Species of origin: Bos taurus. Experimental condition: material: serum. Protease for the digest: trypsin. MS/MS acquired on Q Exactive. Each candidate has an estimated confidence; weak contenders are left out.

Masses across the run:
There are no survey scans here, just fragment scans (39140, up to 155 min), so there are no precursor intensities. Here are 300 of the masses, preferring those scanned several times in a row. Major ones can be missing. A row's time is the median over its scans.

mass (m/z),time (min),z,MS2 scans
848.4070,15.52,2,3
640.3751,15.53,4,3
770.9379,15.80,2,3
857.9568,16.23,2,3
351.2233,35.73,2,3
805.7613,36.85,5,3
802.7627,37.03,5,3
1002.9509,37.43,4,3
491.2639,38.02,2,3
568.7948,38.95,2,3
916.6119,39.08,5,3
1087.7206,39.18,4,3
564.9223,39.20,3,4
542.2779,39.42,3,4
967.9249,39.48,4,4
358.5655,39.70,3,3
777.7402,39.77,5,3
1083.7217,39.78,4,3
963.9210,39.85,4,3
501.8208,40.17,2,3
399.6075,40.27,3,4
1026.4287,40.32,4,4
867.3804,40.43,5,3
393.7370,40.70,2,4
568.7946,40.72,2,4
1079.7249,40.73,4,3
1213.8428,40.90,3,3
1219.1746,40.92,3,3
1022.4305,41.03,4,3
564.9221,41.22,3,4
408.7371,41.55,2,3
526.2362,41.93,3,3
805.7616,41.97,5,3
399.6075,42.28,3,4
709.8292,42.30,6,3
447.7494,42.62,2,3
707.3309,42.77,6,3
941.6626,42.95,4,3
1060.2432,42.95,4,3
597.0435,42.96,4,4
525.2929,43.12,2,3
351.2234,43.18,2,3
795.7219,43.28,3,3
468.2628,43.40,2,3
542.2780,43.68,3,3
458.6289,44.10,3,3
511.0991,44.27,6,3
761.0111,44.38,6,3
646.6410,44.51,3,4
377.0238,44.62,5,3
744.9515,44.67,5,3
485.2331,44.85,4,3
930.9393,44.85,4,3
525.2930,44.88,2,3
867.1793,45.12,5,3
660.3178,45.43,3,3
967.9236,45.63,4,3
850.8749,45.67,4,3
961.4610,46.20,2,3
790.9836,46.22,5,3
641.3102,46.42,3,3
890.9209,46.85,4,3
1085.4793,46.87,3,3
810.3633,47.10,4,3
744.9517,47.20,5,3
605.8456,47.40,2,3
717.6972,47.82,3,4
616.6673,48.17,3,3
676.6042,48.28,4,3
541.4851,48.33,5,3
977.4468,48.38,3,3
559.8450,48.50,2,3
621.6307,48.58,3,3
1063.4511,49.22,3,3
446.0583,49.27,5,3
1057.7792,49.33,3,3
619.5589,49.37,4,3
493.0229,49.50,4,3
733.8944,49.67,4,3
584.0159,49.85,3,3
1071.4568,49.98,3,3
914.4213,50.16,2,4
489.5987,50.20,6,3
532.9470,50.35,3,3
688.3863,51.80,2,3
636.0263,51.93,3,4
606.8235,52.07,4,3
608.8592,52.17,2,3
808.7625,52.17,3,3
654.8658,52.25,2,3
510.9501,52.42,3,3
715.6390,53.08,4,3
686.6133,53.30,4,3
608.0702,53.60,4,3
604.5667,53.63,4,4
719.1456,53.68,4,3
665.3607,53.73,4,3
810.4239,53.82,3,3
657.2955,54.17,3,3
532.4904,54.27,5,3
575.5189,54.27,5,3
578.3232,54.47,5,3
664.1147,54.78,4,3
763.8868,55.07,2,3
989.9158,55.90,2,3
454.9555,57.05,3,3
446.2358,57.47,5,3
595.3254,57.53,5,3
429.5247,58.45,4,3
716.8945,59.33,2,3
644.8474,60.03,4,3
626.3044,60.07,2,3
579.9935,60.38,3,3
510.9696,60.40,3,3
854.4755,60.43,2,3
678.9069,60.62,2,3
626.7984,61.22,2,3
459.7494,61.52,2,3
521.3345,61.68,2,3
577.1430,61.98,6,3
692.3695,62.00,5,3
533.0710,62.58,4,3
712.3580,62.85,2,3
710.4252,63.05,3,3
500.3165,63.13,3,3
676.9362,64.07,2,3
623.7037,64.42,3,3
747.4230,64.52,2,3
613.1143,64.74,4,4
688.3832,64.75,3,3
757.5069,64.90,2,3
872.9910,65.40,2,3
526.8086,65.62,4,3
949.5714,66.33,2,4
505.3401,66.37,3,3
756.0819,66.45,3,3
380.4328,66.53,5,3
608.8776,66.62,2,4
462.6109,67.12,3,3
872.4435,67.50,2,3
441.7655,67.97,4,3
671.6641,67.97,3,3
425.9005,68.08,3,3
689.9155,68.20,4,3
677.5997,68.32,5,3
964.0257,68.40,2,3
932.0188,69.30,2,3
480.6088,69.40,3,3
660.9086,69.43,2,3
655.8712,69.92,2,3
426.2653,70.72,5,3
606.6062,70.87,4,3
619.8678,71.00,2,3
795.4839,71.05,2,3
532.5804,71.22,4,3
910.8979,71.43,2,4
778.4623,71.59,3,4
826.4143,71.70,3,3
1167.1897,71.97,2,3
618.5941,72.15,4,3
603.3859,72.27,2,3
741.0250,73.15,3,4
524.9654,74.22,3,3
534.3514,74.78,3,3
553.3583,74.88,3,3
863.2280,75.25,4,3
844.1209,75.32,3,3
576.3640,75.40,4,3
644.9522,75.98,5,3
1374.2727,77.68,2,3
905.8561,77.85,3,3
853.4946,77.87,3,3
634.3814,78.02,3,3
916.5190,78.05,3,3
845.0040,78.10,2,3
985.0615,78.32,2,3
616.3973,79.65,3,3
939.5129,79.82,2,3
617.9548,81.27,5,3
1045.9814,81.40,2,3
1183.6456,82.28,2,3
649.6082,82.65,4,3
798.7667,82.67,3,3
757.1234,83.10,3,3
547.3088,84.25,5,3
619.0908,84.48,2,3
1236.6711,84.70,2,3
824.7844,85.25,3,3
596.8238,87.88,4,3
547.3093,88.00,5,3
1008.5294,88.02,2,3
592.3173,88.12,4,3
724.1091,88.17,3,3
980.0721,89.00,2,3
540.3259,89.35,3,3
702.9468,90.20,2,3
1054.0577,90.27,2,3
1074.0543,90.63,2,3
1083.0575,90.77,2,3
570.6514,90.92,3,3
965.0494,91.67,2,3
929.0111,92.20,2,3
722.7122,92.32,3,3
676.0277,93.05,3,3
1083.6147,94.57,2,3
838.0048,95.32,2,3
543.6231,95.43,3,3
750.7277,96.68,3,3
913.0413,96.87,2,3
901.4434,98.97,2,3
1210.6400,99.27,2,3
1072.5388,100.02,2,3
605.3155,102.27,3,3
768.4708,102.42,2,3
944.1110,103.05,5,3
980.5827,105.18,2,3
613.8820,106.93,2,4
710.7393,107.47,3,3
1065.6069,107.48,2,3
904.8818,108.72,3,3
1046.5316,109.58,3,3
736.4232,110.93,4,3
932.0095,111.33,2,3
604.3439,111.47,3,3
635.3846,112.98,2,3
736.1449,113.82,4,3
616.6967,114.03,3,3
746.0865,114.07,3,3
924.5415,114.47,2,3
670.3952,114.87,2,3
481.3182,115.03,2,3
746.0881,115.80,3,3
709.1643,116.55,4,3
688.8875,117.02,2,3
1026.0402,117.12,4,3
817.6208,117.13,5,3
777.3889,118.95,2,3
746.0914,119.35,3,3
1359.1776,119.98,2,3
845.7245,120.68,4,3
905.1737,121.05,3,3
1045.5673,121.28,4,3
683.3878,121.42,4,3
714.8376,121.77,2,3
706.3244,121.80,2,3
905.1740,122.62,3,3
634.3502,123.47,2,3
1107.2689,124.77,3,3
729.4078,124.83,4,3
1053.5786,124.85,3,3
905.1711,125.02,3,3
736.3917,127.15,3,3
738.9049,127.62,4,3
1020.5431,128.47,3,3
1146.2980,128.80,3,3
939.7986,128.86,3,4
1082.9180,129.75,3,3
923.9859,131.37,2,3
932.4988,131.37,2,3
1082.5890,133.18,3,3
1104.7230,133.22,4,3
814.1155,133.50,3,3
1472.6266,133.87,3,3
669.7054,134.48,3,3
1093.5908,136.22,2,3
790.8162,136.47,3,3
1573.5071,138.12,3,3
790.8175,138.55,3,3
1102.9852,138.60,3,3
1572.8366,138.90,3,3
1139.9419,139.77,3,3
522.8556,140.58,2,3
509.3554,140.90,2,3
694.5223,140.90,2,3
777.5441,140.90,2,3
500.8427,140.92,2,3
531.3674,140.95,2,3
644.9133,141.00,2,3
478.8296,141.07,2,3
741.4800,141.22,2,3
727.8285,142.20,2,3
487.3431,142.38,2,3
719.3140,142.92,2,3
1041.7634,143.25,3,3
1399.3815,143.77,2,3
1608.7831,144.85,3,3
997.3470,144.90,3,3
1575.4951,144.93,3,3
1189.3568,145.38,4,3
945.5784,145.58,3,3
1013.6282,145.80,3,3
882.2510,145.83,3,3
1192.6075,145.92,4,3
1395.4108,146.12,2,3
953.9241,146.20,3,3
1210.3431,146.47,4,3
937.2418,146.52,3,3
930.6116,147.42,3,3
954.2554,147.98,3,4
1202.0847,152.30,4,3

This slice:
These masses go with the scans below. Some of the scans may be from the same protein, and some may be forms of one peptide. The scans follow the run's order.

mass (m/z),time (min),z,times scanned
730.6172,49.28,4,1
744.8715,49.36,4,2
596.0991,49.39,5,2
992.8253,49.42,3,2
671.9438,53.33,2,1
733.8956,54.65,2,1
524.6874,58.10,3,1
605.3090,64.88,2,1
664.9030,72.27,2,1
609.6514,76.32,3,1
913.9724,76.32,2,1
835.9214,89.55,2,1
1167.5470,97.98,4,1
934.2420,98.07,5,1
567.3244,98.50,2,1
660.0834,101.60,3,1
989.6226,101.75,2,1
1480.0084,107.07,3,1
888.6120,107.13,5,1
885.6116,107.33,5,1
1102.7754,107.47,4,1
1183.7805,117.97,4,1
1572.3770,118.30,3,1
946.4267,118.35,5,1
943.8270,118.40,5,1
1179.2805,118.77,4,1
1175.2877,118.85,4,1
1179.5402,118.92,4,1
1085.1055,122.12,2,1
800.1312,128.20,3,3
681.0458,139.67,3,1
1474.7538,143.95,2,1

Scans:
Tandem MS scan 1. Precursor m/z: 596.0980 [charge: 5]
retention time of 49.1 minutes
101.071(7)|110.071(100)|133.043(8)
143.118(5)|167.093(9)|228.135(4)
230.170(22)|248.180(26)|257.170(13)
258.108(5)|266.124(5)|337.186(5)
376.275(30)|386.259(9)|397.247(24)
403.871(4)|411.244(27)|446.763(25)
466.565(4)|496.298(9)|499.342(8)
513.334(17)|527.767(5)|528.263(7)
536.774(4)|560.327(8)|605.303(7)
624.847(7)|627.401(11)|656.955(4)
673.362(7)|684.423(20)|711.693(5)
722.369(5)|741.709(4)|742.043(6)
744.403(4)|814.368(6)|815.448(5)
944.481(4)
Possible peptides: {"(tmt)-GVLQGHAVQETDDTSHQEAAC(cam)HK(tmt)": "near certain, 99%"}
Peak assignments:
imm Q 101.071
imm H 110.071
imm C(cam) 133.043
int VQ 228.135
cleaved tag 230.170
y2^2 257.170
int QE 258.108
int HQ 266.124
y3^2 337.186
y1 376.275
b2 386.259
y8^3 403.871
b6^2 411.244
b7^2 446.763
y10^3 466.565
b8^2 496.298
b3 499.342
y2 513.334
y7-18^2 527.767
y7-17^2 528.263
y7^2 536.774
b9^2 560.327
y8^2 605.303
b10^2 624.847
b4 627.401
y3 673.362
b5 684.423
y4 744.403
y12^2 814.368
y6 944.481

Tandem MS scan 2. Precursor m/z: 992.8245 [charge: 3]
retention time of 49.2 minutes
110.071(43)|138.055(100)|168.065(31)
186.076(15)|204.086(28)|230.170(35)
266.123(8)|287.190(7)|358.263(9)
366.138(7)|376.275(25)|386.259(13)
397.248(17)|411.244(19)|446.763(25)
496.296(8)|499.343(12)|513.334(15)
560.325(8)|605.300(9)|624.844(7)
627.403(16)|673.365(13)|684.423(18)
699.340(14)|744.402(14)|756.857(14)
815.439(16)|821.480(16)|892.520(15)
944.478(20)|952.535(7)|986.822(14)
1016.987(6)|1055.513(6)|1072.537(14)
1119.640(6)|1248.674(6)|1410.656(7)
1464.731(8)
Same neutral mass as scan 1, in a different charge state and at about the same time. Recurring here: that scan's b9^2, b10^2, y1, y2, y3, y4, y6 and y8^2.
Possible peptides: {"(tmt)-GVLQGHAVQETDDTSHQEAAC(cam)HK(tmt)": "near certain, 99%"}
Peak assignments:
imm H 110.071
cleaved tag 230.170
int HQ 266.123
b1 287.190
a2 358.263
y1 376.275
b2 386.259
b6^2 411.244
b7^2 446.763
b8^2 496.296
b3 499.343
y2 513.334
b9^2 560.325
y8^2 605.300
b10^2 624.844
b4 627.403
y3 673.365
b5 684.423
y10^2 699.340
y4 744.402
y11^2 756.857
y5 815.439
b6 821.480
b7 892.520
y6 944.478
parent-18^3 986.822
b17^2 1016.987
y7-17 1055.513
y7 1072.537
b9 1119.640
b10 1248.674

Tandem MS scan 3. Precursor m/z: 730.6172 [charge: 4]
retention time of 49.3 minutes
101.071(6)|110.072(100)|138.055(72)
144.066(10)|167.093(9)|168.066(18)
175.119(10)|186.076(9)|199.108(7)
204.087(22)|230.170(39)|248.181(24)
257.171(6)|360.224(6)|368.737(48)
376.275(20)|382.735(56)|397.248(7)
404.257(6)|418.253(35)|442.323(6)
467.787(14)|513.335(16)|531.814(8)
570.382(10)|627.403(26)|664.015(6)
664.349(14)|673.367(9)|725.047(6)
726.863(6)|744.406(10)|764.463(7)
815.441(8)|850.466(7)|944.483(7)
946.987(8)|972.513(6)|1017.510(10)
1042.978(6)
Relative to scan 2, the neutral mass is about 57.01 Da lighter. Shared peaks include that scan's y1, y2, y3, y4, y5 and y6. Shifted by that mass, divided by the ion's charge: that scan's b3 to 442.323 (b2 here), b4 to 570.382 (b3 here), b5 to 627.403 (b4 here), b6 to 764.463 (b5 here), b6^2 to 382.735 (b5^2 here).
Possible peptides: {"(tmt)-VLQGHAVQETDDTSHQEAAC(cam)HK(tmt)": "near certain, 99%"}
Peak assignments:
imm Q 101.071
imm H 110.072
cleaved tag 230.170
y2^2 257.171
y1 376.275
b5^2 382.735
b6^2 418.253
b2 442.323
b7^2 467.787
y2 513.335
b8^2 531.814
b3 570.382
b4 627.403
y3 673.367
y4 744.406
b5 764.463
y5 815.441
y6 944.483
y16^2 1042.978

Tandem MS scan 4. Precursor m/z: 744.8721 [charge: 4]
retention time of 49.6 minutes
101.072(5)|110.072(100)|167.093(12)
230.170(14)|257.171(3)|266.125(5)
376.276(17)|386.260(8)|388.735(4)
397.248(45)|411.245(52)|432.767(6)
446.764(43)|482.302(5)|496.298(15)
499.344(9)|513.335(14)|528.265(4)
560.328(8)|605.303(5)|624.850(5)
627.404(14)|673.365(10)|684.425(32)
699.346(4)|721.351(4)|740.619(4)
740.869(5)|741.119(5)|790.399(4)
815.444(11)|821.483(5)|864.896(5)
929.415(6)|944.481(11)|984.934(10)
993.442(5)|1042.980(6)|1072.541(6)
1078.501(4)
The same neutral mass as scan 1, in a different charge state and at about the same time. Recurring here: scan 1's b9^2, b10^2, y1, y2, y2^2, y3, y6 and y8^2.
Possible peptides: {"(tmt)-GVLQGHAVQETDDTSHQEAAC(cam)HK(tmt)": "near certain, 99%"}
Peak assignments:
imm Q 101.072
imm H 110.072
cleaved tag 230.170
y2^2 257.171
int HQ 266.125
y1 376.276
b2 386.260
b6^2 411.245
b7^2 446.764
b8^2 496.298
b3 499.344
y2 513.335
y7-17^2 528.265
b9^2 560.328
y8^2 605.303
b10^2 624.850
b4 627.404
y3 673.365
b5 684.425
y10^2 699.346
b18^3 721.351
parent-17^4 740.619
parent-17^4 M+1 740.869
parent-17^4 M+2 741.119
b13^2 790.399
y5 815.444
b6 821.483
y13^2 864.896
y14^2 929.415
y6 944.481
y15-17^2 984.934
y15^2 993.442
y16^2 1042.980
y7 1072.541
y17^2 1078.501

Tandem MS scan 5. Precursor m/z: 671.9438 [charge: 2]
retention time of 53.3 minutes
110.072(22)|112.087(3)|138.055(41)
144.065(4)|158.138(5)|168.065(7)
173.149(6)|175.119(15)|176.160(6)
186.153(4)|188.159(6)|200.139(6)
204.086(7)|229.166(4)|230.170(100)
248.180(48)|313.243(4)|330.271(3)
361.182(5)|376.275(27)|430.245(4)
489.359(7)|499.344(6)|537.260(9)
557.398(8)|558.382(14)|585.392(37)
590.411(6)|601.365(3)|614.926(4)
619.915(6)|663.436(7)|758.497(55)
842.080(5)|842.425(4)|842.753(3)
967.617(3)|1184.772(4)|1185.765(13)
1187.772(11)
Possible peptides: {"NLK(tmt)PATIK(tmt)": "near certain, 99%"}
Peak assignments:
a2 200.139
cleaved tag 230.170
y1 376.275
y2 489.359
a3 557.398
y6^2 558.382
b3 585.392
y3 590.411
y7^2 614.926
parent-17^2 663.436
y5 758.497
b7 967.617

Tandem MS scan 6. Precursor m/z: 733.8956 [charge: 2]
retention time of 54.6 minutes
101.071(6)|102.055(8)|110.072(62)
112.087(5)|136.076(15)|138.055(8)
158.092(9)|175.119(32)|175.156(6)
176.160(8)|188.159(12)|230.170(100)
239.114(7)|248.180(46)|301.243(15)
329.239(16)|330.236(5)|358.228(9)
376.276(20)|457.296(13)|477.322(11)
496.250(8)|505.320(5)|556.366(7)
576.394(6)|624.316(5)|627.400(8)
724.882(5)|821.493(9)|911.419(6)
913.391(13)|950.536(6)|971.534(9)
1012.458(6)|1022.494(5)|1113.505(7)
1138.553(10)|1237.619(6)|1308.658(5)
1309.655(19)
Possible peptides: {"(tmt)-VQVASQEYSAR": "near certain, 99%"}
Peak assignments:
imm Q 101.071
imm E 102.055
imm R-17 112.087
imm Y 136.076
y1-17 158.092
y1 175.119
cleaved tag 230.170
a1 301.243
b1 329.239
b2 457.296
y4 496.250
b3 556.366
b4 627.400
parent-18^2 724.882
y8 911.419
b7 971.534
y10 1138.553
Another precursor seems to contribute: (tmt)-GSYSC(cam)EVTHEGSTVTK(tmt) [z=3] - y1 376.276, y2 477.322, y3 576.394, b4 624.316, y6 821.493, b6 913.391, y7 950.536, b7 1012.458, b8 1113.505

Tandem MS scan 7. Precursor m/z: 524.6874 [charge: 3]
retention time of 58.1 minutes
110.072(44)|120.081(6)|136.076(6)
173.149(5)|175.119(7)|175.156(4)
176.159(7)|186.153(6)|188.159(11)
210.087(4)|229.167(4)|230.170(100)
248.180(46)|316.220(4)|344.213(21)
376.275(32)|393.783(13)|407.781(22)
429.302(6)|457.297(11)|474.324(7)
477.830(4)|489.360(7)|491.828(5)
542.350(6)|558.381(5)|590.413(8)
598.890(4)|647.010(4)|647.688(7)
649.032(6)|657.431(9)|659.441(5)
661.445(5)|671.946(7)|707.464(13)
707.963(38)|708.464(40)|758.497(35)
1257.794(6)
Compared with scan 5, the neutral mass is about 229.17 Da heavier. Recurring here: scan 5's y1, y2, y3, y5 and y6^2.
Possible peptides: {"(tmt)-NLK(tmt)PATIK(tmt)": "near certain, 99%"}
Peak assignments:
cleaved tag 230.170
a1 316.220
b1 344.213
y1 376.275
b3^2 407.781
a2 429.302
b2 457.297
y2 489.360
b5^2 491.828
b6^2 542.350
y6^2 558.381
y3 590.413
b7^2 598.890
y4 661.445
y5 758.497

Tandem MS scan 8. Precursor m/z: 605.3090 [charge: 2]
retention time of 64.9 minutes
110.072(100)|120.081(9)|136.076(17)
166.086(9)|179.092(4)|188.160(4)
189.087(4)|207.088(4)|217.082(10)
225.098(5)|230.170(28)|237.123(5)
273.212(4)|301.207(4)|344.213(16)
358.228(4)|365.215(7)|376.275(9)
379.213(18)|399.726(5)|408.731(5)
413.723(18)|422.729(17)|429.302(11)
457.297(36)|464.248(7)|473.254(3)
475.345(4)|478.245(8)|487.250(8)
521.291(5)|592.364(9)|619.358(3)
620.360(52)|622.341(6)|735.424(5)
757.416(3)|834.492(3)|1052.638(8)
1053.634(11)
Possible peptides: {"(tmt)-NLYHSEAF": "near certain, 99%"}
Peak assignments:
imm H 110.072
imm F 120.081
imm Y 136.076
y1 166.086
int SE-28 189.087
int HS-18 207.088
int SE 217.082
int HS 225.098
cleaved tag 230.170
y2 237.123
b1 344.213
b4^2 379.213
b5-18^2 413.723
b5^2 422.729
a2 429.302
b2 457.297
b6-18^2 478.245
b6^2 487.250
a3 592.364
b3 620.360
b4 757.416

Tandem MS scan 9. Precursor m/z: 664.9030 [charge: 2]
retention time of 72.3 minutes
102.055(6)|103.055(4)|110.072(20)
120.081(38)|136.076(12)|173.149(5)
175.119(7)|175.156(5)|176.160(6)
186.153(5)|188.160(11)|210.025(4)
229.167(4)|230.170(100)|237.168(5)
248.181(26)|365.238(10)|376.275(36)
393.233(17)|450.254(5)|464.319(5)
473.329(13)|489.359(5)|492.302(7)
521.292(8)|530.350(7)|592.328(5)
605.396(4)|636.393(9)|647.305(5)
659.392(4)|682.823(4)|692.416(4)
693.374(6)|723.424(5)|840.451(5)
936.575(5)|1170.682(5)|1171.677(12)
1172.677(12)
Possible peptides: {"(tmt)-YGAATFIK(tmt)": "near certain, 99%"}
Peak assignments:
imm F 120.081
imm Y 136.076
cleaved tag 230.170
a1 365.238
y1 376.275
b1 393.233
b2 450.254
y2 489.359
b3 521.292
b4 592.328
b5 693.374
b6 840.451
y7 936.575

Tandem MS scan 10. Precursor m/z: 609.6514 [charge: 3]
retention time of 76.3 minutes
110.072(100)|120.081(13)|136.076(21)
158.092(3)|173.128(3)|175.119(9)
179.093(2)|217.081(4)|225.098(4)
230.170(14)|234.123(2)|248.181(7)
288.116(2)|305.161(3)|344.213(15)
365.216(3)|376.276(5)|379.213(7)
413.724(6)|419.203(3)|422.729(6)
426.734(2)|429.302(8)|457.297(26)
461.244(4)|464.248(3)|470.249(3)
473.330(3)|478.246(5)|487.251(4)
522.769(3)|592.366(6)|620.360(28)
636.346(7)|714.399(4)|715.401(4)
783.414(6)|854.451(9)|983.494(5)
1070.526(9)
Compared with scan 8, the neutral mass is about 617.33 Da heavier. Recurring here: scan 8's b1, b2, b3, b4^2, b5^2 and b6^2. Moved by the same mass: scan 8's y1 to 783.414 (y6 here), y2 to 854.451 (y7 here).
Possible peptides: {"(tmt)-NLYHSEAFSINFR": "near certain, 99%"}
Peak assignments:
imm H 110.072
imm F 120.081
imm Y 136.076
y1-17 158.092
y1 175.119
int SE 217.081
int HS 225.098
cleaved tag 230.170
y2-17 305.161
b1 344.213
b4^2 379.213
b5-18^2 413.724
y3-17 419.203
b5^2 422.729
a2 429.302
b2 457.297
b6-18^2 478.246
b6^2 487.251
b7^2 522.769
a3 592.366
b3 620.360
y5 636.346
y6 783.414
y7 854.451
y8 983.494
y9 1070.526

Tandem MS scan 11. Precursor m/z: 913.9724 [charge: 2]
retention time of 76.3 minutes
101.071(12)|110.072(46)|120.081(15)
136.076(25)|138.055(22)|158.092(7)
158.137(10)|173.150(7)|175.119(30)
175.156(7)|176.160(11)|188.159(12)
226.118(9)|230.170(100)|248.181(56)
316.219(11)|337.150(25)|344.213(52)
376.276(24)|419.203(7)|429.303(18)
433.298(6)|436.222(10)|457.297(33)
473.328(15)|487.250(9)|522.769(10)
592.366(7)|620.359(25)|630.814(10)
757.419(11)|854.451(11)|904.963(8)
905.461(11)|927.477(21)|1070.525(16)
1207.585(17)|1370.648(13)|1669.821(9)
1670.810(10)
Same neutral mass as scan 10, in a different charge state and at about the same time. Shared peaks include scan 10's b1, b2, b3, b6^2, b7^2, y1, y7 and y9.
Possible peptides: {"(tmt)-NLYHSEAFSINFR": "near certain, 99%"}
Peak assignments:
imm H 110.072
imm F 120.081
imm Y 136.076
y1-17 158.092
y1 175.119
cleaved tag 230.170
a1 316.219
b1 344.213
y3-17 419.203
a2 429.303
b2 457.297
b6^2 487.250
b7^2 522.769
a3 592.366
b3 620.359
b9-18^2 630.814
b4 757.419
y7 854.451
parent-18^2 904.963
parent-17^2 905.461
y9 1070.525
y10 1207.585
y11 1370.648

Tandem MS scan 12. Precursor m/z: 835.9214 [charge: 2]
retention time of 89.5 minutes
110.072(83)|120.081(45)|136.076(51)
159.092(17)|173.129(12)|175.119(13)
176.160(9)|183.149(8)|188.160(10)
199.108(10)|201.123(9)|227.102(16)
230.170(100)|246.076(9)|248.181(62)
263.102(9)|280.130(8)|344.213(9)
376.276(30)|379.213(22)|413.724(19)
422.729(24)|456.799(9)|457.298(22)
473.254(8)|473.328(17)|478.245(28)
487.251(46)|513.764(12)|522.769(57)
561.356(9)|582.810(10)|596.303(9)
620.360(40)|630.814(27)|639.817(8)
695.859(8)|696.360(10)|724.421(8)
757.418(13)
Against scan 11, this peptide measures about 156.10 Da lighter. Recurring here: that scan's b1, b2, b3, b4, b6^2 and b7^2.
Possible peptides: {"(tmt)-NLYHSEAFSINF": "near certain, 99%"}
Peak assignments:
imm H 110.072
imm F 120.081
imm Y 136.076
int SI-28 173.129
int SI 201.123
cleaved tag 230.170
y2-17 263.102
y2 280.130
b1 344.213
b2 457.298
b6-18^2 478.245
b6^2 487.251
b7-18^2 513.764
b7^2 522.769
b8^2 596.303
b3 620.360
b9-18^2 630.814
b9^2 639.817
b10^2 696.360
b4 757.418

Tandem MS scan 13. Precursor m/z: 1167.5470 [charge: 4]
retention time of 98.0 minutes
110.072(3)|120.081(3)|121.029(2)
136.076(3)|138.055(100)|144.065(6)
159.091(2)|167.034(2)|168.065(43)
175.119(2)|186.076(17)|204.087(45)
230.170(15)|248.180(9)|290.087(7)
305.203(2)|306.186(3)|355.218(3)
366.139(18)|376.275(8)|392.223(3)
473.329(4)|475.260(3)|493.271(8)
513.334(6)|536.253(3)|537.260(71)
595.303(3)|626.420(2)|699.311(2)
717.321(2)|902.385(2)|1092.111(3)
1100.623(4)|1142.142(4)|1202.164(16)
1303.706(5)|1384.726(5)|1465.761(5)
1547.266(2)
Possible peptides: {"(tmt)-GLGFNLTELAEAEIHK(tmt), glycosylated (about 2467 Da of glycan, composition uncertain)": "very likely, 90%"}
Peak assignments:
imm H 110.072
imm F 120.081
oxonium HexNAc fragment 138.055
oxonium HexNAc fragment 144.065
oxonium HexNAc-2H2O 168.065
oxonium HexNAc-H2O 186.076
oxonium HexNAc 204.087
cleaved tag 230.170
y3-17^2 305.203
oxonium HexHexNAc 366.139
y1 376.275
y2 513.334
y3 626.420
Y0^2 1100.623
Y1^2 1202.164
Y2^2 1303.706
Y3^2 1384.726
Y4^2 1465.761

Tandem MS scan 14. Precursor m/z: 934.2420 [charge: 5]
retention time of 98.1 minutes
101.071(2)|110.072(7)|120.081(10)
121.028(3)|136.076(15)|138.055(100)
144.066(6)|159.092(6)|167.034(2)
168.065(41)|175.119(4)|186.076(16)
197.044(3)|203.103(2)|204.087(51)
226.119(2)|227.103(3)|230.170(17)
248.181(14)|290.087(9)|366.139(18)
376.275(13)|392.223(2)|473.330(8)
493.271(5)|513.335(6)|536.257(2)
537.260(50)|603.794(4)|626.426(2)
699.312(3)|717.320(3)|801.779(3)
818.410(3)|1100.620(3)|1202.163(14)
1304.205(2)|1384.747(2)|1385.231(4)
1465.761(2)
Possible peptides: {"(tmt)-GLGFNLTELAEAEIHK(tmt) with an N-glycan of about 2467 Da, composition not settled": "very likely, 90%"}
Peak assignments:
imm H 110.072
imm F 120.081
oxonium HexNAc fragment 138.055
oxonium HexNAc fragment 144.066
oxonium HexNAc-2H2O 168.065
oxonium HexNAc-H2O 186.076
oxonium HexNAc 204.087
cleaved tag 230.170
oxonium HexHexNAc 366.139
y1 376.275
y2 513.335
y3 626.426
Y1^3 801.779
Y0^2 1100.620
Y1^2 1202.163
Y3^2 1384.747
Y4^2 1465.761

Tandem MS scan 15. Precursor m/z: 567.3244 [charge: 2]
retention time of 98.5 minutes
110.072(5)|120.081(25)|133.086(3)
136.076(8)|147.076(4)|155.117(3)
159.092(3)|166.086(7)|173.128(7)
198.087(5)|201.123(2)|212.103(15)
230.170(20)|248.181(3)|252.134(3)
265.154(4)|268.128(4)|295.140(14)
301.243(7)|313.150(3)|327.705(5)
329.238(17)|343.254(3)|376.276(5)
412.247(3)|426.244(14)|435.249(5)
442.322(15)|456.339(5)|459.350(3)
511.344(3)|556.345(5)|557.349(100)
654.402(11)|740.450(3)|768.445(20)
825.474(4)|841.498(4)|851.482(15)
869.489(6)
Possible peptides: {"(tmt)-VLDPNTVF": "near certain, 99%"}
Peak assignments:
imm F 120.081
y1 166.086
int TV-28 173.128
int TV 201.123
int PN 212.103
cleaved tag 230.170
y2 265.154
int PNT-18 295.140
a1 301.243
int PNT 313.150
b1 329.238
b2 442.322
b3 557.349
b4 654.402
a5 740.450
b5 768.445
a6 841.498
b6-18 851.482
b6 869.489

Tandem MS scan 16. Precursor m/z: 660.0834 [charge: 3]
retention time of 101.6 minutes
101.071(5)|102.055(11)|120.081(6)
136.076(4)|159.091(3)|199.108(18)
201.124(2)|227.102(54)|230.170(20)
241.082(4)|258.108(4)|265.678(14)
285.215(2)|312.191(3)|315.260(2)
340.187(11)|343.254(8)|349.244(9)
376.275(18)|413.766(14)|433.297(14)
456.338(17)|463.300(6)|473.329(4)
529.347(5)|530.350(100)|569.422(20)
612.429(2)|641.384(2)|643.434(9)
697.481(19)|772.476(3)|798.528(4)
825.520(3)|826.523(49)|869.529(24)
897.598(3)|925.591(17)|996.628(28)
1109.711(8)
Possible peptides: {"(tmt)-LLLQEVALPEIPGK(tmt)": "near certain, 99%"}
Peak assignments:
imm Q 101.071
imm E 102.055
int PE-28 199.108
int PE 227.102
cleaved tag 230.170
int QE 258.108
y3^2 265.678
a1 315.260
int LPE 340.187
b1 343.254
y1 376.275
y2 433.297
b2 456.338
y3 530.350
b3 569.422
y10^2 641.384
y4 643.434
b4 697.481
y5 772.476
a5 798.528
b5 826.523
y6 869.529
a6 897.598
b6 925.591
b7 996.628
b8 1109.711

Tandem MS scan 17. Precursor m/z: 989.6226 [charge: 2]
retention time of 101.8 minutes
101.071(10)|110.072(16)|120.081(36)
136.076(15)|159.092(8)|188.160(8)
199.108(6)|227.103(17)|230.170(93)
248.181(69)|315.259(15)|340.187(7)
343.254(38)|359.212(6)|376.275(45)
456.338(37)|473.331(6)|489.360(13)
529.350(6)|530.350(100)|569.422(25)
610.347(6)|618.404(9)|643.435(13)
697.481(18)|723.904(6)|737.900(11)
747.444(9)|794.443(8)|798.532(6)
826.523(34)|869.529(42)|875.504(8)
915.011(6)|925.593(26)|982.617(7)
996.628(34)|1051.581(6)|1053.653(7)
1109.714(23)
The same neutral mass as scan 16, in a different charge state and at about the same time. Recurring here: scan 16's b5, b6, b7, b8, y1, y3, y4 and y6.
Possible peptides: {"(tmt)-LLLQEVALPEIPGK(tmt)": "near certain, 99%"}
Peak assignments:
imm Q 101.071
int PE-28 199.108
int PE 227.103
cleaved tag 230.170
a1 315.259
int LPE 340.187
b1 343.254
y1 376.275
b2 456.338
y3 530.350
b3 569.422
y4 643.435
b4 697.481
a5 798.532
b5 826.523
y6 869.529
b6 925.593
y7 982.617
b7 996.628
y8 1053.653
b8 1109.714

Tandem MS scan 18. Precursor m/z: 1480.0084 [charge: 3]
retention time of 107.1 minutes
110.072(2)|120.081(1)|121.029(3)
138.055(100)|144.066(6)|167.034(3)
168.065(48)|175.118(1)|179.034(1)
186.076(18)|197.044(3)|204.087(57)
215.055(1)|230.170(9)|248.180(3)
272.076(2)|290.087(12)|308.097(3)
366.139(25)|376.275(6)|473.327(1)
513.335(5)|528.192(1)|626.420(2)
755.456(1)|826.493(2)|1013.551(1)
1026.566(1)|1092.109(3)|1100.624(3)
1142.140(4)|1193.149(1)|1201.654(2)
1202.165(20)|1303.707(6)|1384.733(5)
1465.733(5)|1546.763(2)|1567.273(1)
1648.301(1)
Possible peptides: {"(tmt)-GLGFN(HexNAc4Hex5NeuGc2)LTELAEAEIHK(tmt) at M+1": "very likely, 90%"}
Peak assignments:
imm H 110.072
imm F 120.081
oxonium HexNAc fragment 138.055
oxonium HexNAc fragment 144.066
oxonium HexNAc-2H2O 168.065
oxonium HexNAc-H2O 186.076
oxonium HexNAc 204.087
cleaved tag 230.170
oxonium NeuGc-H2O 290.087
oxonium NeuGc 308.097
oxonium HexHexNAc 366.139
y1 376.275
y2 513.335
oxonium Hex2HexNAc 528.192
y3 626.420
y4 755.456
y5 826.493
y7 1026.566
Y0^2 1100.624
Y1^2 1202.165
Y2^2 1303.707
Y3^2 1384.733
Y4^2 1465.733
Y5^2 1546.763

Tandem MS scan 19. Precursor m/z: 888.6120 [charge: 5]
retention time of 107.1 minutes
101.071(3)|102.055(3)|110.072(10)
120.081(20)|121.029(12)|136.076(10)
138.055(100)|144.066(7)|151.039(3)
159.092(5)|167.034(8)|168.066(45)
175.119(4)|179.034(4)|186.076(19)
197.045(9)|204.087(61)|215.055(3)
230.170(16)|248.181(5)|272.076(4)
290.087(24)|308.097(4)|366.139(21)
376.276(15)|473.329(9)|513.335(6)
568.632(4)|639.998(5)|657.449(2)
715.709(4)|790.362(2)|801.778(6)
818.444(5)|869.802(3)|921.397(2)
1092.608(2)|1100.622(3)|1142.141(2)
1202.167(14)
Possible peptides: unknown

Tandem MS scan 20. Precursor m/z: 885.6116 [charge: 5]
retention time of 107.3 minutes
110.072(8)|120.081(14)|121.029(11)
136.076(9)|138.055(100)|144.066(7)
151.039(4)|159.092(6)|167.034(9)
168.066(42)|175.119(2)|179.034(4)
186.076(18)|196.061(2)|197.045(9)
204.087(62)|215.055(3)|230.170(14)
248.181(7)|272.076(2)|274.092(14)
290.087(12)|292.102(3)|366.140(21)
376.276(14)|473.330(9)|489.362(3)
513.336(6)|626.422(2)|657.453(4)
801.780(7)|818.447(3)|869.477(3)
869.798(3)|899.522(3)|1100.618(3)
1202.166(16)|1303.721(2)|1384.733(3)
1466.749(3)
Possible peptides: {"(tmt)-GLGFNLTELAEAEIHK(tmt) carrying about 2223 Da of N-glycan of unsettled composition, taking the precursor as the M+1 isotope peak": "very likely, 90%"}
Peak assignments:
imm H 110.072
imm F 120.081
oxonium HexNAc fragment 138.055
oxonium HexNAc fragment 144.066
oxonium HexNAc-2H2O 168.066
oxonium HexNAc-H2O 186.076
oxonium HexNAc 204.087
cleaved tag 230.170
oxonium HexHexNAc 366.140
y1 376.276
y2 513.336
y3 626.422
Y1^3 801.780
Y2^3 869.477
Y0^2 1100.618
Y1^2 1202.166
Y2^2 1303.721
Y3^2 1384.733

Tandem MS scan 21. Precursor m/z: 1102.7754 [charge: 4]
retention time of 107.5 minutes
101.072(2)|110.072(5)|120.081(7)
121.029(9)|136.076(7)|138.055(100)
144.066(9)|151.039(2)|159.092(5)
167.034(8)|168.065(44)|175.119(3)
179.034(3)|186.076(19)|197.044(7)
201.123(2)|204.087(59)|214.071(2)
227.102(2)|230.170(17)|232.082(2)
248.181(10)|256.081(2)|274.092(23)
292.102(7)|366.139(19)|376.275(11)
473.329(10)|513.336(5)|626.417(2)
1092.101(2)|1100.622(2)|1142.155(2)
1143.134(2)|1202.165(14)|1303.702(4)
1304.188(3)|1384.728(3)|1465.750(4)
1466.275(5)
Possible peptides: {"(tmt)-GLGFNLTELAEAEIHK(tmt) with an N-glycan of about 2206 Da, composition not settled, taking the precursor as the M+2 isotope peak": "very likely, 90%"}
Peak assignments:
imm H 110.072
imm F 120.081
oxonium HexNAc fragment 138.055
oxonium HexNAc fragment 144.066
oxonium HexNAc-2H2O 168.065
oxonium HexNAc-H2O 186.076
oxonium HexNAc 204.087
cleaved tag 230.170
oxonium NeuAc-H2O 274.092
oxonium NeuAc 292.102
oxonium HexHexNAc 366.139
y1 376.275
y2 513.336
y3 626.417
Y0^2 1100.622
Y1^2 1202.165
Y2^2 1303.702
Y3^2 1384.728
Y4^2 1465.750

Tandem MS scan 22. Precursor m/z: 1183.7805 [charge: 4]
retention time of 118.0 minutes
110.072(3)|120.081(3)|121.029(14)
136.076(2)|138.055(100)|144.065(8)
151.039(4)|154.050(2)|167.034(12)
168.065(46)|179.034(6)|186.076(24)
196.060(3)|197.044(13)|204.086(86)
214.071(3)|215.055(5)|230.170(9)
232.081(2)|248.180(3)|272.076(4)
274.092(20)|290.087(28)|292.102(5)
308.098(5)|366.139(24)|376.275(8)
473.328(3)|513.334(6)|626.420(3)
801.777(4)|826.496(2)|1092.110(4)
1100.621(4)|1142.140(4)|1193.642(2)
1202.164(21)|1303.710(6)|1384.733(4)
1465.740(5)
Possible peptides: {"(tmt)-GLGFNLTELAEAEIHK(tmt) plus an N-glycan near 2530 Da; its composition is open, taking the precursor as the M+2 isotope peak": "very likely, 90%"}
Peak assignments:
imm H 110.072
imm F 120.081
oxonium HexNAc fragment 138.055
oxonium HexNAc fragment 144.065
oxonium HexNAc-2H2O 168.065
oxonium HexNAc-H2O 186.076
oxonium HexNAc 204.086
cleaved tag 230.170
oxonium NeuAc-H2O 274.092
oxonium NeuAc 292.102
oxonium HexHexNAc 366.139
y1 376.275
y2 513.334
y3 626.420
Y1^3 801.777
y5 826.496
Y0^2 1100.621
Y1^2 1202.164
Y2^2 1303.710
Y3^2 1384.733
Y4^2 1465.740

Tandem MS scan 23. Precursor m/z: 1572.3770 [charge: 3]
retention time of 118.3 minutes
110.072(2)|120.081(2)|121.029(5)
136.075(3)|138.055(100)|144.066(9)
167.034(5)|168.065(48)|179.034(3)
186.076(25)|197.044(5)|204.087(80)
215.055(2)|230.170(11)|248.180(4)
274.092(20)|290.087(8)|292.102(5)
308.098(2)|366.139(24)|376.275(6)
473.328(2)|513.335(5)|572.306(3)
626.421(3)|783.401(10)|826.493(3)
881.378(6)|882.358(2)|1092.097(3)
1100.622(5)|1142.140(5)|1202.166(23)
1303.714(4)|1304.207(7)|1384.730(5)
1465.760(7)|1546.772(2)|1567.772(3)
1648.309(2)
Possible peptides: {"(tmt)-GLGFNLTELAEAEIHK(tmt) with an N-glycan of about 2515 Da, composition not settled": "very likely, 90%"}
Peak assignments:
imm H 110.072
imm F 120.081
oxonium HexNAc fragment 138.055
oxonium HexNAc fragment 144.066
oxonium HexNAc-2H2O 168.065
oxonium HexNAc-H2O 186.076
oxonium HexNAc 204.087
cleaved tag 230.170
oxonium HexHexNAc 366.139
y1 376.275
y2 513.335
y3 626.421
y5 826.493
Y0^2 1100.622
Y1^2 1202.166
Y2^2 1303.714
Y2^2 M+1 1304.207
Y3^2 1384.730
Y4^2 1465.760
Y5^2 1546.772

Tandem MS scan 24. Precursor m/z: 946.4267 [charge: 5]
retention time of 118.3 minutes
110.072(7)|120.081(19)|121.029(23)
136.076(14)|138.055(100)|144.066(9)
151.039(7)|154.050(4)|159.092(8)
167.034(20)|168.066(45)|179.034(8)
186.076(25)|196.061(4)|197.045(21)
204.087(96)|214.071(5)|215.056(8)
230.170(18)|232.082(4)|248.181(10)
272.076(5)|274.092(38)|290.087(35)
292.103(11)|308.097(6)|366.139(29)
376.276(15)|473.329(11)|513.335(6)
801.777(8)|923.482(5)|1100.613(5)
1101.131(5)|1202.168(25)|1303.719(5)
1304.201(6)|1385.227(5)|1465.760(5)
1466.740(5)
Possible peptides: unassigned

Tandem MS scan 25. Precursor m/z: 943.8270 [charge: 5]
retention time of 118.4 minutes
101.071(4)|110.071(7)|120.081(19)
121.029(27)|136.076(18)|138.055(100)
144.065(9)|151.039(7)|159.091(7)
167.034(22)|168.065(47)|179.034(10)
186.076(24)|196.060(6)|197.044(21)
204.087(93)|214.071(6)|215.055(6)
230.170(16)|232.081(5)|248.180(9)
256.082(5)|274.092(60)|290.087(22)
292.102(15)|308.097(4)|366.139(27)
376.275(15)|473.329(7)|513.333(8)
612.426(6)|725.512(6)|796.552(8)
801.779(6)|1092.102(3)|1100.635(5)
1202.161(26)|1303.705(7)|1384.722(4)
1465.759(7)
Possible peptides: unknown

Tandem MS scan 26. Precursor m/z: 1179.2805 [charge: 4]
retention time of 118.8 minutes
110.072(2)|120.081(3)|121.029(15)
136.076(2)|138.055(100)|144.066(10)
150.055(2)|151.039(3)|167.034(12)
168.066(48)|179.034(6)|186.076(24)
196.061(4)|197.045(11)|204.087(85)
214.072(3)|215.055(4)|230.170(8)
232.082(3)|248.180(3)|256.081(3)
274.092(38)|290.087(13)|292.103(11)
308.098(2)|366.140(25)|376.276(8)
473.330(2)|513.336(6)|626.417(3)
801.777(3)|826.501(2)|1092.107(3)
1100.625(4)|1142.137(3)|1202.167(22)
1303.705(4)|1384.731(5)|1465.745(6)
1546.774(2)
Possible peptides: {"(tmt)-GLGFN(HexNAc4Hex5NeuAc2NeuGc1)LTELAEAEIHK(tmt) at M+2": "very likely, 90%"}
Peak assignments:
imm H 110.072
imm F 120.081
oxonium HexNAc fragment 138.055
oxonium HexNAc fragment 144.066
oxonium HexNAc-2H2O 168.066
oxonium HexNAc-H2O 186.076
oxonium HexNAc 204.087
cleaved tag 230.170
oxonium NeuAc-H2O 274.092
oxonium NeuGc-H2O 290.087
oxonium NeuAc 292.103
oxonium NeuGc 308.098
oxonium HexHexNAc 366.140
y1 376.276
y2 513.336
y3 626.417
Y1^3 801.777
y5 826.501
Y0^2 1100.625
Y1^2 1202.167
Y2^2 1303.705
Y3^2 1384.731
Y4^2 1465.745
Y5^2 1546.774

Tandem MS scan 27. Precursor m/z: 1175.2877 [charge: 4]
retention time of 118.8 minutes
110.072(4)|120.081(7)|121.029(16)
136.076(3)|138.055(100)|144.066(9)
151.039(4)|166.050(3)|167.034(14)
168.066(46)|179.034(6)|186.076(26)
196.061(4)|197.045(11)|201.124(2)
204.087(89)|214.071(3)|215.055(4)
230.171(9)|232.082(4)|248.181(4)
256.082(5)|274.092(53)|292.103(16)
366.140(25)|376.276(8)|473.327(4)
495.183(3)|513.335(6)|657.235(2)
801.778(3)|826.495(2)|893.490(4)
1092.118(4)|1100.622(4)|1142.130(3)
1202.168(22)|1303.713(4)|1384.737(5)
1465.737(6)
Possible peptides: {"(tmt)-GLGFN(HexNAc4Hex5NeuAc3)LTELAEAEIHK(tmt) at M+2": "very likely, 90%"}
Peak assignments:
imm H 110.072
imm F 120.081
oxonium HexNAc fragment 138.055
oxonium HexNAc fragment 144.066
oxonium HexNAc-2H2O 168.066
oxonium HexNAc-H2O 186.076
oxonium HexNAc 204.087
cleaved tag 230.171
oxonium NeuAc-H2O 274.092
oxonium NeuAc 292.103
oxonium HexHexNAc 366.140
y1 376.276
y2 513.335
oxonium HexHexNAcNeuAc 657.235
Y1^3 801.778
y5 826.495
Y0^2 1100.622
Y1^2 1202.168
Y2^2 1303.713
Y3^2 1384.737
Y4^2 1465.737

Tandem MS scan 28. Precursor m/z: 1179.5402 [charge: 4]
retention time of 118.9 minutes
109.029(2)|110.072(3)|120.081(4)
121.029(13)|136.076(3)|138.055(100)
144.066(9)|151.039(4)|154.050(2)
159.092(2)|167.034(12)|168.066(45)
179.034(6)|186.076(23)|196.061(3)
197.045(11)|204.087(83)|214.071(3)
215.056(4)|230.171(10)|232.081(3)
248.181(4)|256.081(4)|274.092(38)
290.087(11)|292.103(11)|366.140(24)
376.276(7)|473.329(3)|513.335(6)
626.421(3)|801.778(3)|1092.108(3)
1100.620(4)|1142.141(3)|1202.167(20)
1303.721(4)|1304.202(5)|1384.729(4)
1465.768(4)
Possible peptides: {"(tmt)-GLGFNLTELAEAEIHK(tmt), glycosylated (about 2515 Da of glycan, composition uncertain)": "very likely, 90%"}
Peak assignments:
imm H 110.072
imm F 120.081
oxonium HexNAc fragment 138.055
oxonium HexNAc fragment 144.066
oxonium HexNAc-2H2O 168.066
oxonium HexNAc-H2O 186.076
oxonium HexNAc 204.087
cleaved tag 230.171
oxonium HexHexNAc 366.140
y1 376.276
y2 513.335
y3 626.421
Y1^3 801.778
Y0^2 1100.620
Y1^2 1202.167
Y2^2 1303.721
Y3^2 1384.729
Y4^2 1465.768

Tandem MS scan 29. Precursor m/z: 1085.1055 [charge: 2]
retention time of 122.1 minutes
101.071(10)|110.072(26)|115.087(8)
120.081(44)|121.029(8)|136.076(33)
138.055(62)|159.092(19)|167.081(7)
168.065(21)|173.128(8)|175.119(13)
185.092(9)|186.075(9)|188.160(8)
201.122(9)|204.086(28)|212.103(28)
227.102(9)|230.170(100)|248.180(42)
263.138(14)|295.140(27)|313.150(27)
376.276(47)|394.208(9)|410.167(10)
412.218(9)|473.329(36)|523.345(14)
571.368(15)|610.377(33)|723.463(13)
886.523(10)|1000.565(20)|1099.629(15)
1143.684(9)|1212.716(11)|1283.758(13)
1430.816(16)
Possible peptides: {"VLDPNTVFALVNYISFK(tmt)": "near certain, 99%"}
Peak assignments:
imm F 120.081
imm Y 136.076
cleaved tag 230.170
int PNT-18 295.140
int PNT 313.150
y1 376.276
int PNTV 412.218
y2 523.345
y3 610.377
y4 723.463
y5 886.523
y6 1000.565
y7 1099.629
y8 1212.716
y9 1283.758
y10 1430.816

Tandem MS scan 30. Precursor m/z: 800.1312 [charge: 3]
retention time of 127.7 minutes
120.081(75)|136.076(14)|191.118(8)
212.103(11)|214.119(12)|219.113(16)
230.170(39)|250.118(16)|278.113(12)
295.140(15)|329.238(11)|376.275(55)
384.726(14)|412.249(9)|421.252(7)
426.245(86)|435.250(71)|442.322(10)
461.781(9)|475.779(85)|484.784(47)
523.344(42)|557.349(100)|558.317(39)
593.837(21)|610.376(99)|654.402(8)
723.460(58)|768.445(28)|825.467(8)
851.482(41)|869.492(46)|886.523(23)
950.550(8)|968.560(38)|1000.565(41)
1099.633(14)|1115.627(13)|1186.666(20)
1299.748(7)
Against scan 29, this peptide measures about 229.18 Da heavier. The peaks in common include scan 29's y1, y2, y3, y4, y5, y6 and y7.
Possible peptides: {"(tmt)-VLDPNTVFALVNYISFK(tmt)": "near certain, 99%"}
Peak assignments:
imm F 120.081
imm Y 136.076
int FA-28 191.118
int PN 212.103
int VN 214.119
int FA 219.113
cleaved tag 230.170
int NY-28 250.118
int NY 278.113
b1 329.238
y1 376.275
y5-17^2 435.250
b2 442.322
y2 523.344
b3 557.349
y3 610.376
b4 654.402
y4 723.460
b5 768.445
b6-18 851.482
b6 869.492
y5 886.523
b7-18 950.550
b7 968.560
y6 1000.565
y7 1099.633
b8 1115.627
b9 1186.666
b10 1299.748

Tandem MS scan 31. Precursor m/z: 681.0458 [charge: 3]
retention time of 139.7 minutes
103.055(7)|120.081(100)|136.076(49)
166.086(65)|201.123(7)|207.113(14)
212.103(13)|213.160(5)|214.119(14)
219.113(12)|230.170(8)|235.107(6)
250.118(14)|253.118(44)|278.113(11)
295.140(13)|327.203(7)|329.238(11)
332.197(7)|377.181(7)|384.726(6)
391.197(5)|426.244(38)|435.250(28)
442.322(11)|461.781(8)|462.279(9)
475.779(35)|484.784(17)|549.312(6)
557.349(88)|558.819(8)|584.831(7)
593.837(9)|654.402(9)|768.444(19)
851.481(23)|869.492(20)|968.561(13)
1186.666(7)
Compared with scan 30, the neutral mass is about 357.26 Da lighter. Shared peaks include that scan's b1, b2, b3, b4, b5, b6, b7 and b9. Moved by the same mass: that scan's y2 to 166.086 (y1 here), y3 to 253.118 (y2 here).
Possible peptides: {"(tmt)-VLDPNTVFALVNYISF": "near certain, 99%"}
Peak assignments:
imm F 120.081
imm Y 136.076
y1 166.086
int TV 201.123
int PN 212.103
int LV 213.160
int VN 214.119
int FA 219.113
cleaved tag 230.170
y2-18 235.107
int NY-28 250.118
y2 253.118
int NY 278.113
int LVN 327.203
b1 329.238
int FAL 332.197
int VNY 377.181
int NYI 391.197
b2 442.322
b3 557.349
b4 654.402
b5 768.444
b6-18 851.481
b6 869.492
b7 968.561
b9 1186.666

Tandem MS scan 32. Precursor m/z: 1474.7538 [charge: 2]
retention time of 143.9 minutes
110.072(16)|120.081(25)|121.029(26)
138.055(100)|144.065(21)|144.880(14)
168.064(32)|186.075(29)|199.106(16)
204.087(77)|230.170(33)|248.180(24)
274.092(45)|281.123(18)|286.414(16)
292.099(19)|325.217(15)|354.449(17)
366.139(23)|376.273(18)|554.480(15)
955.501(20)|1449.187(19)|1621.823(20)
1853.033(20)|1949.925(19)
Possible peptides: unassigned

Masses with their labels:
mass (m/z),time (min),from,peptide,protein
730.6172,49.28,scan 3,(tmt)-VLQGHAVQETDDTSHQEAAC(cam)HK(tmt),SERPINA1
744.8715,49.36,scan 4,(tmt)-GVLQGHAVQETDDTSHQEAAC(cam)HK(tmt),SERPINA1
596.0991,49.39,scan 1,(tmt)-GVLQGHAVQETDDTSHQEAAC(cam)HK(tmt),SERPINA1
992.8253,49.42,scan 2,(tmt)-GVLQGHAVQETDDTSHQEAAC(cam)HK(tmt),SERPINA1
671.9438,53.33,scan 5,NLK(tmt)PATIK(tmt),Pregnancy zone protein (F1MJK3)
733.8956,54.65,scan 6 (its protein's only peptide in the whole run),(tmt)-VQVASQEYSAR,CNTN1 (rests on one peptide)
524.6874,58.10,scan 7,(tmt)-NLK(tmt)PATIK(tmt),Pregnancy zone protein (F1MJK3)
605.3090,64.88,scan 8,(tmt)-NLYHSEAF,SERPINA1
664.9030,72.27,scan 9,(tmt)-YGAATFIK(tmt),Pregnancy zone protein (F1MJK3)
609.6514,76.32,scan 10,(tmt)-NLYHSEAFSINFR,SERPINA1
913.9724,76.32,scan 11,(tmt)-NLYHSEAFSINFR,SERPINA1
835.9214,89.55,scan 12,(tmt)-NLYHSEAFSINF,SERPINA1
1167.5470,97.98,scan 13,"(tmt)-GLGFNLTELAEAEIHK(tmt) with an N-glycan of about 2467 Da, composition not settled",SERPINA1
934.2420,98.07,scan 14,(tmt)-GLGFNLTELAEAEIHK(tmt) plus an N-glycan near 2467 Da; its composition is open,SERPINA1
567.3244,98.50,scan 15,(tmt)-VLDPNTVF,SERPINA1
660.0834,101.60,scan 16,(tmt)-LLLQEVALPEIPGK(tmt),Pregnancy zone protein (F1MJK3)
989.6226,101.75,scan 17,(tmt)-LLLQEVALPEIPGK(tmt),Pregnancy zone protein (F1MJK3)
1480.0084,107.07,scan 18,(tmt)-GLGFN(HexNAc4Hex5NeuGc2)LTELAEAEIHK(tmt) at M+1,SERPINA1
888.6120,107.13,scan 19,unassigned,-
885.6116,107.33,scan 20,"(tmt)-GLGFNLTELAEAEIHK(tmt) plus an N-glycan near 2223 Da; its composition is open, taking the precursor as the M+1 isotope peak",SERPINA1
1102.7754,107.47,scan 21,"(tmt)-GLGFNLTELAEAEIHK(tmt) carrying about 2206 Da of N-glycan of unsettled composition, taking the precursor as the M+2 isotope peak",SERPINA1
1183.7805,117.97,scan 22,"(tmt)-GLGFNLTELAEAEIHK(tmt) with an N-glycan of about 2530 Da, composition not settled, taking the precursor as the M+2 isotope peak",SERPINA1
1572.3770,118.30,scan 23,"(tmt)-GLGFNLTELAEAEIHK(tmt) with an N-glycan of about 2515 Da, composition not settled",SERPINA1
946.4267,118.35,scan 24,unassigned,-
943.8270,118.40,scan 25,unassigned,-
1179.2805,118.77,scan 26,(tmt)-GLGFN(HexNAc4Hex5NeuAc2NeuGc1)LTELAEAEIHK(tmt) at M+2,SERPINA1
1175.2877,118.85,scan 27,(tmt)-GLGFN(HexNAc4Hex5NeuAc3)LTELAEAEIHK(tmt) at M+2,SERPINA1
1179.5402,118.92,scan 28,"(tmt)-GLGFNLTELAEAEIHK(tmt), glycosylated (about 2515 Da of glycan, composition uncertain)",SERPINA1
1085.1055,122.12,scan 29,VLDPNTVFALVNYISFK(tmt),SERPINA1
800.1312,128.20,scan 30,(tmt)-VLDPNTVFALVNYISFK(tmt),SERPINA1
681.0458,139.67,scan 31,(tmt)-VLDPNTVFALVNYISF,SERPINA1
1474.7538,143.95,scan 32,unassigned,-

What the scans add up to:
- Scans 1, 2, 3, 4, 8, 10, 11, 12, 13, 14, 15, 18, 20, 21, 22, 23, 26, 27, 28, 29, 30 and 31: 9 peptides of Alpha-1-antiproteinase (SERPINA1, P34955). These scans cover residues 25-47, 101-116, 158-170 and 197-213 of its 416 residues.
- Scans 5, 7, 9, 16 and 17: 3 peptides of Pregnancy zone protein (LOC506828, F1MJK3). These scans cover residues 1278-1285, 1312-1325 and 1456-1463 of its 1491 residues.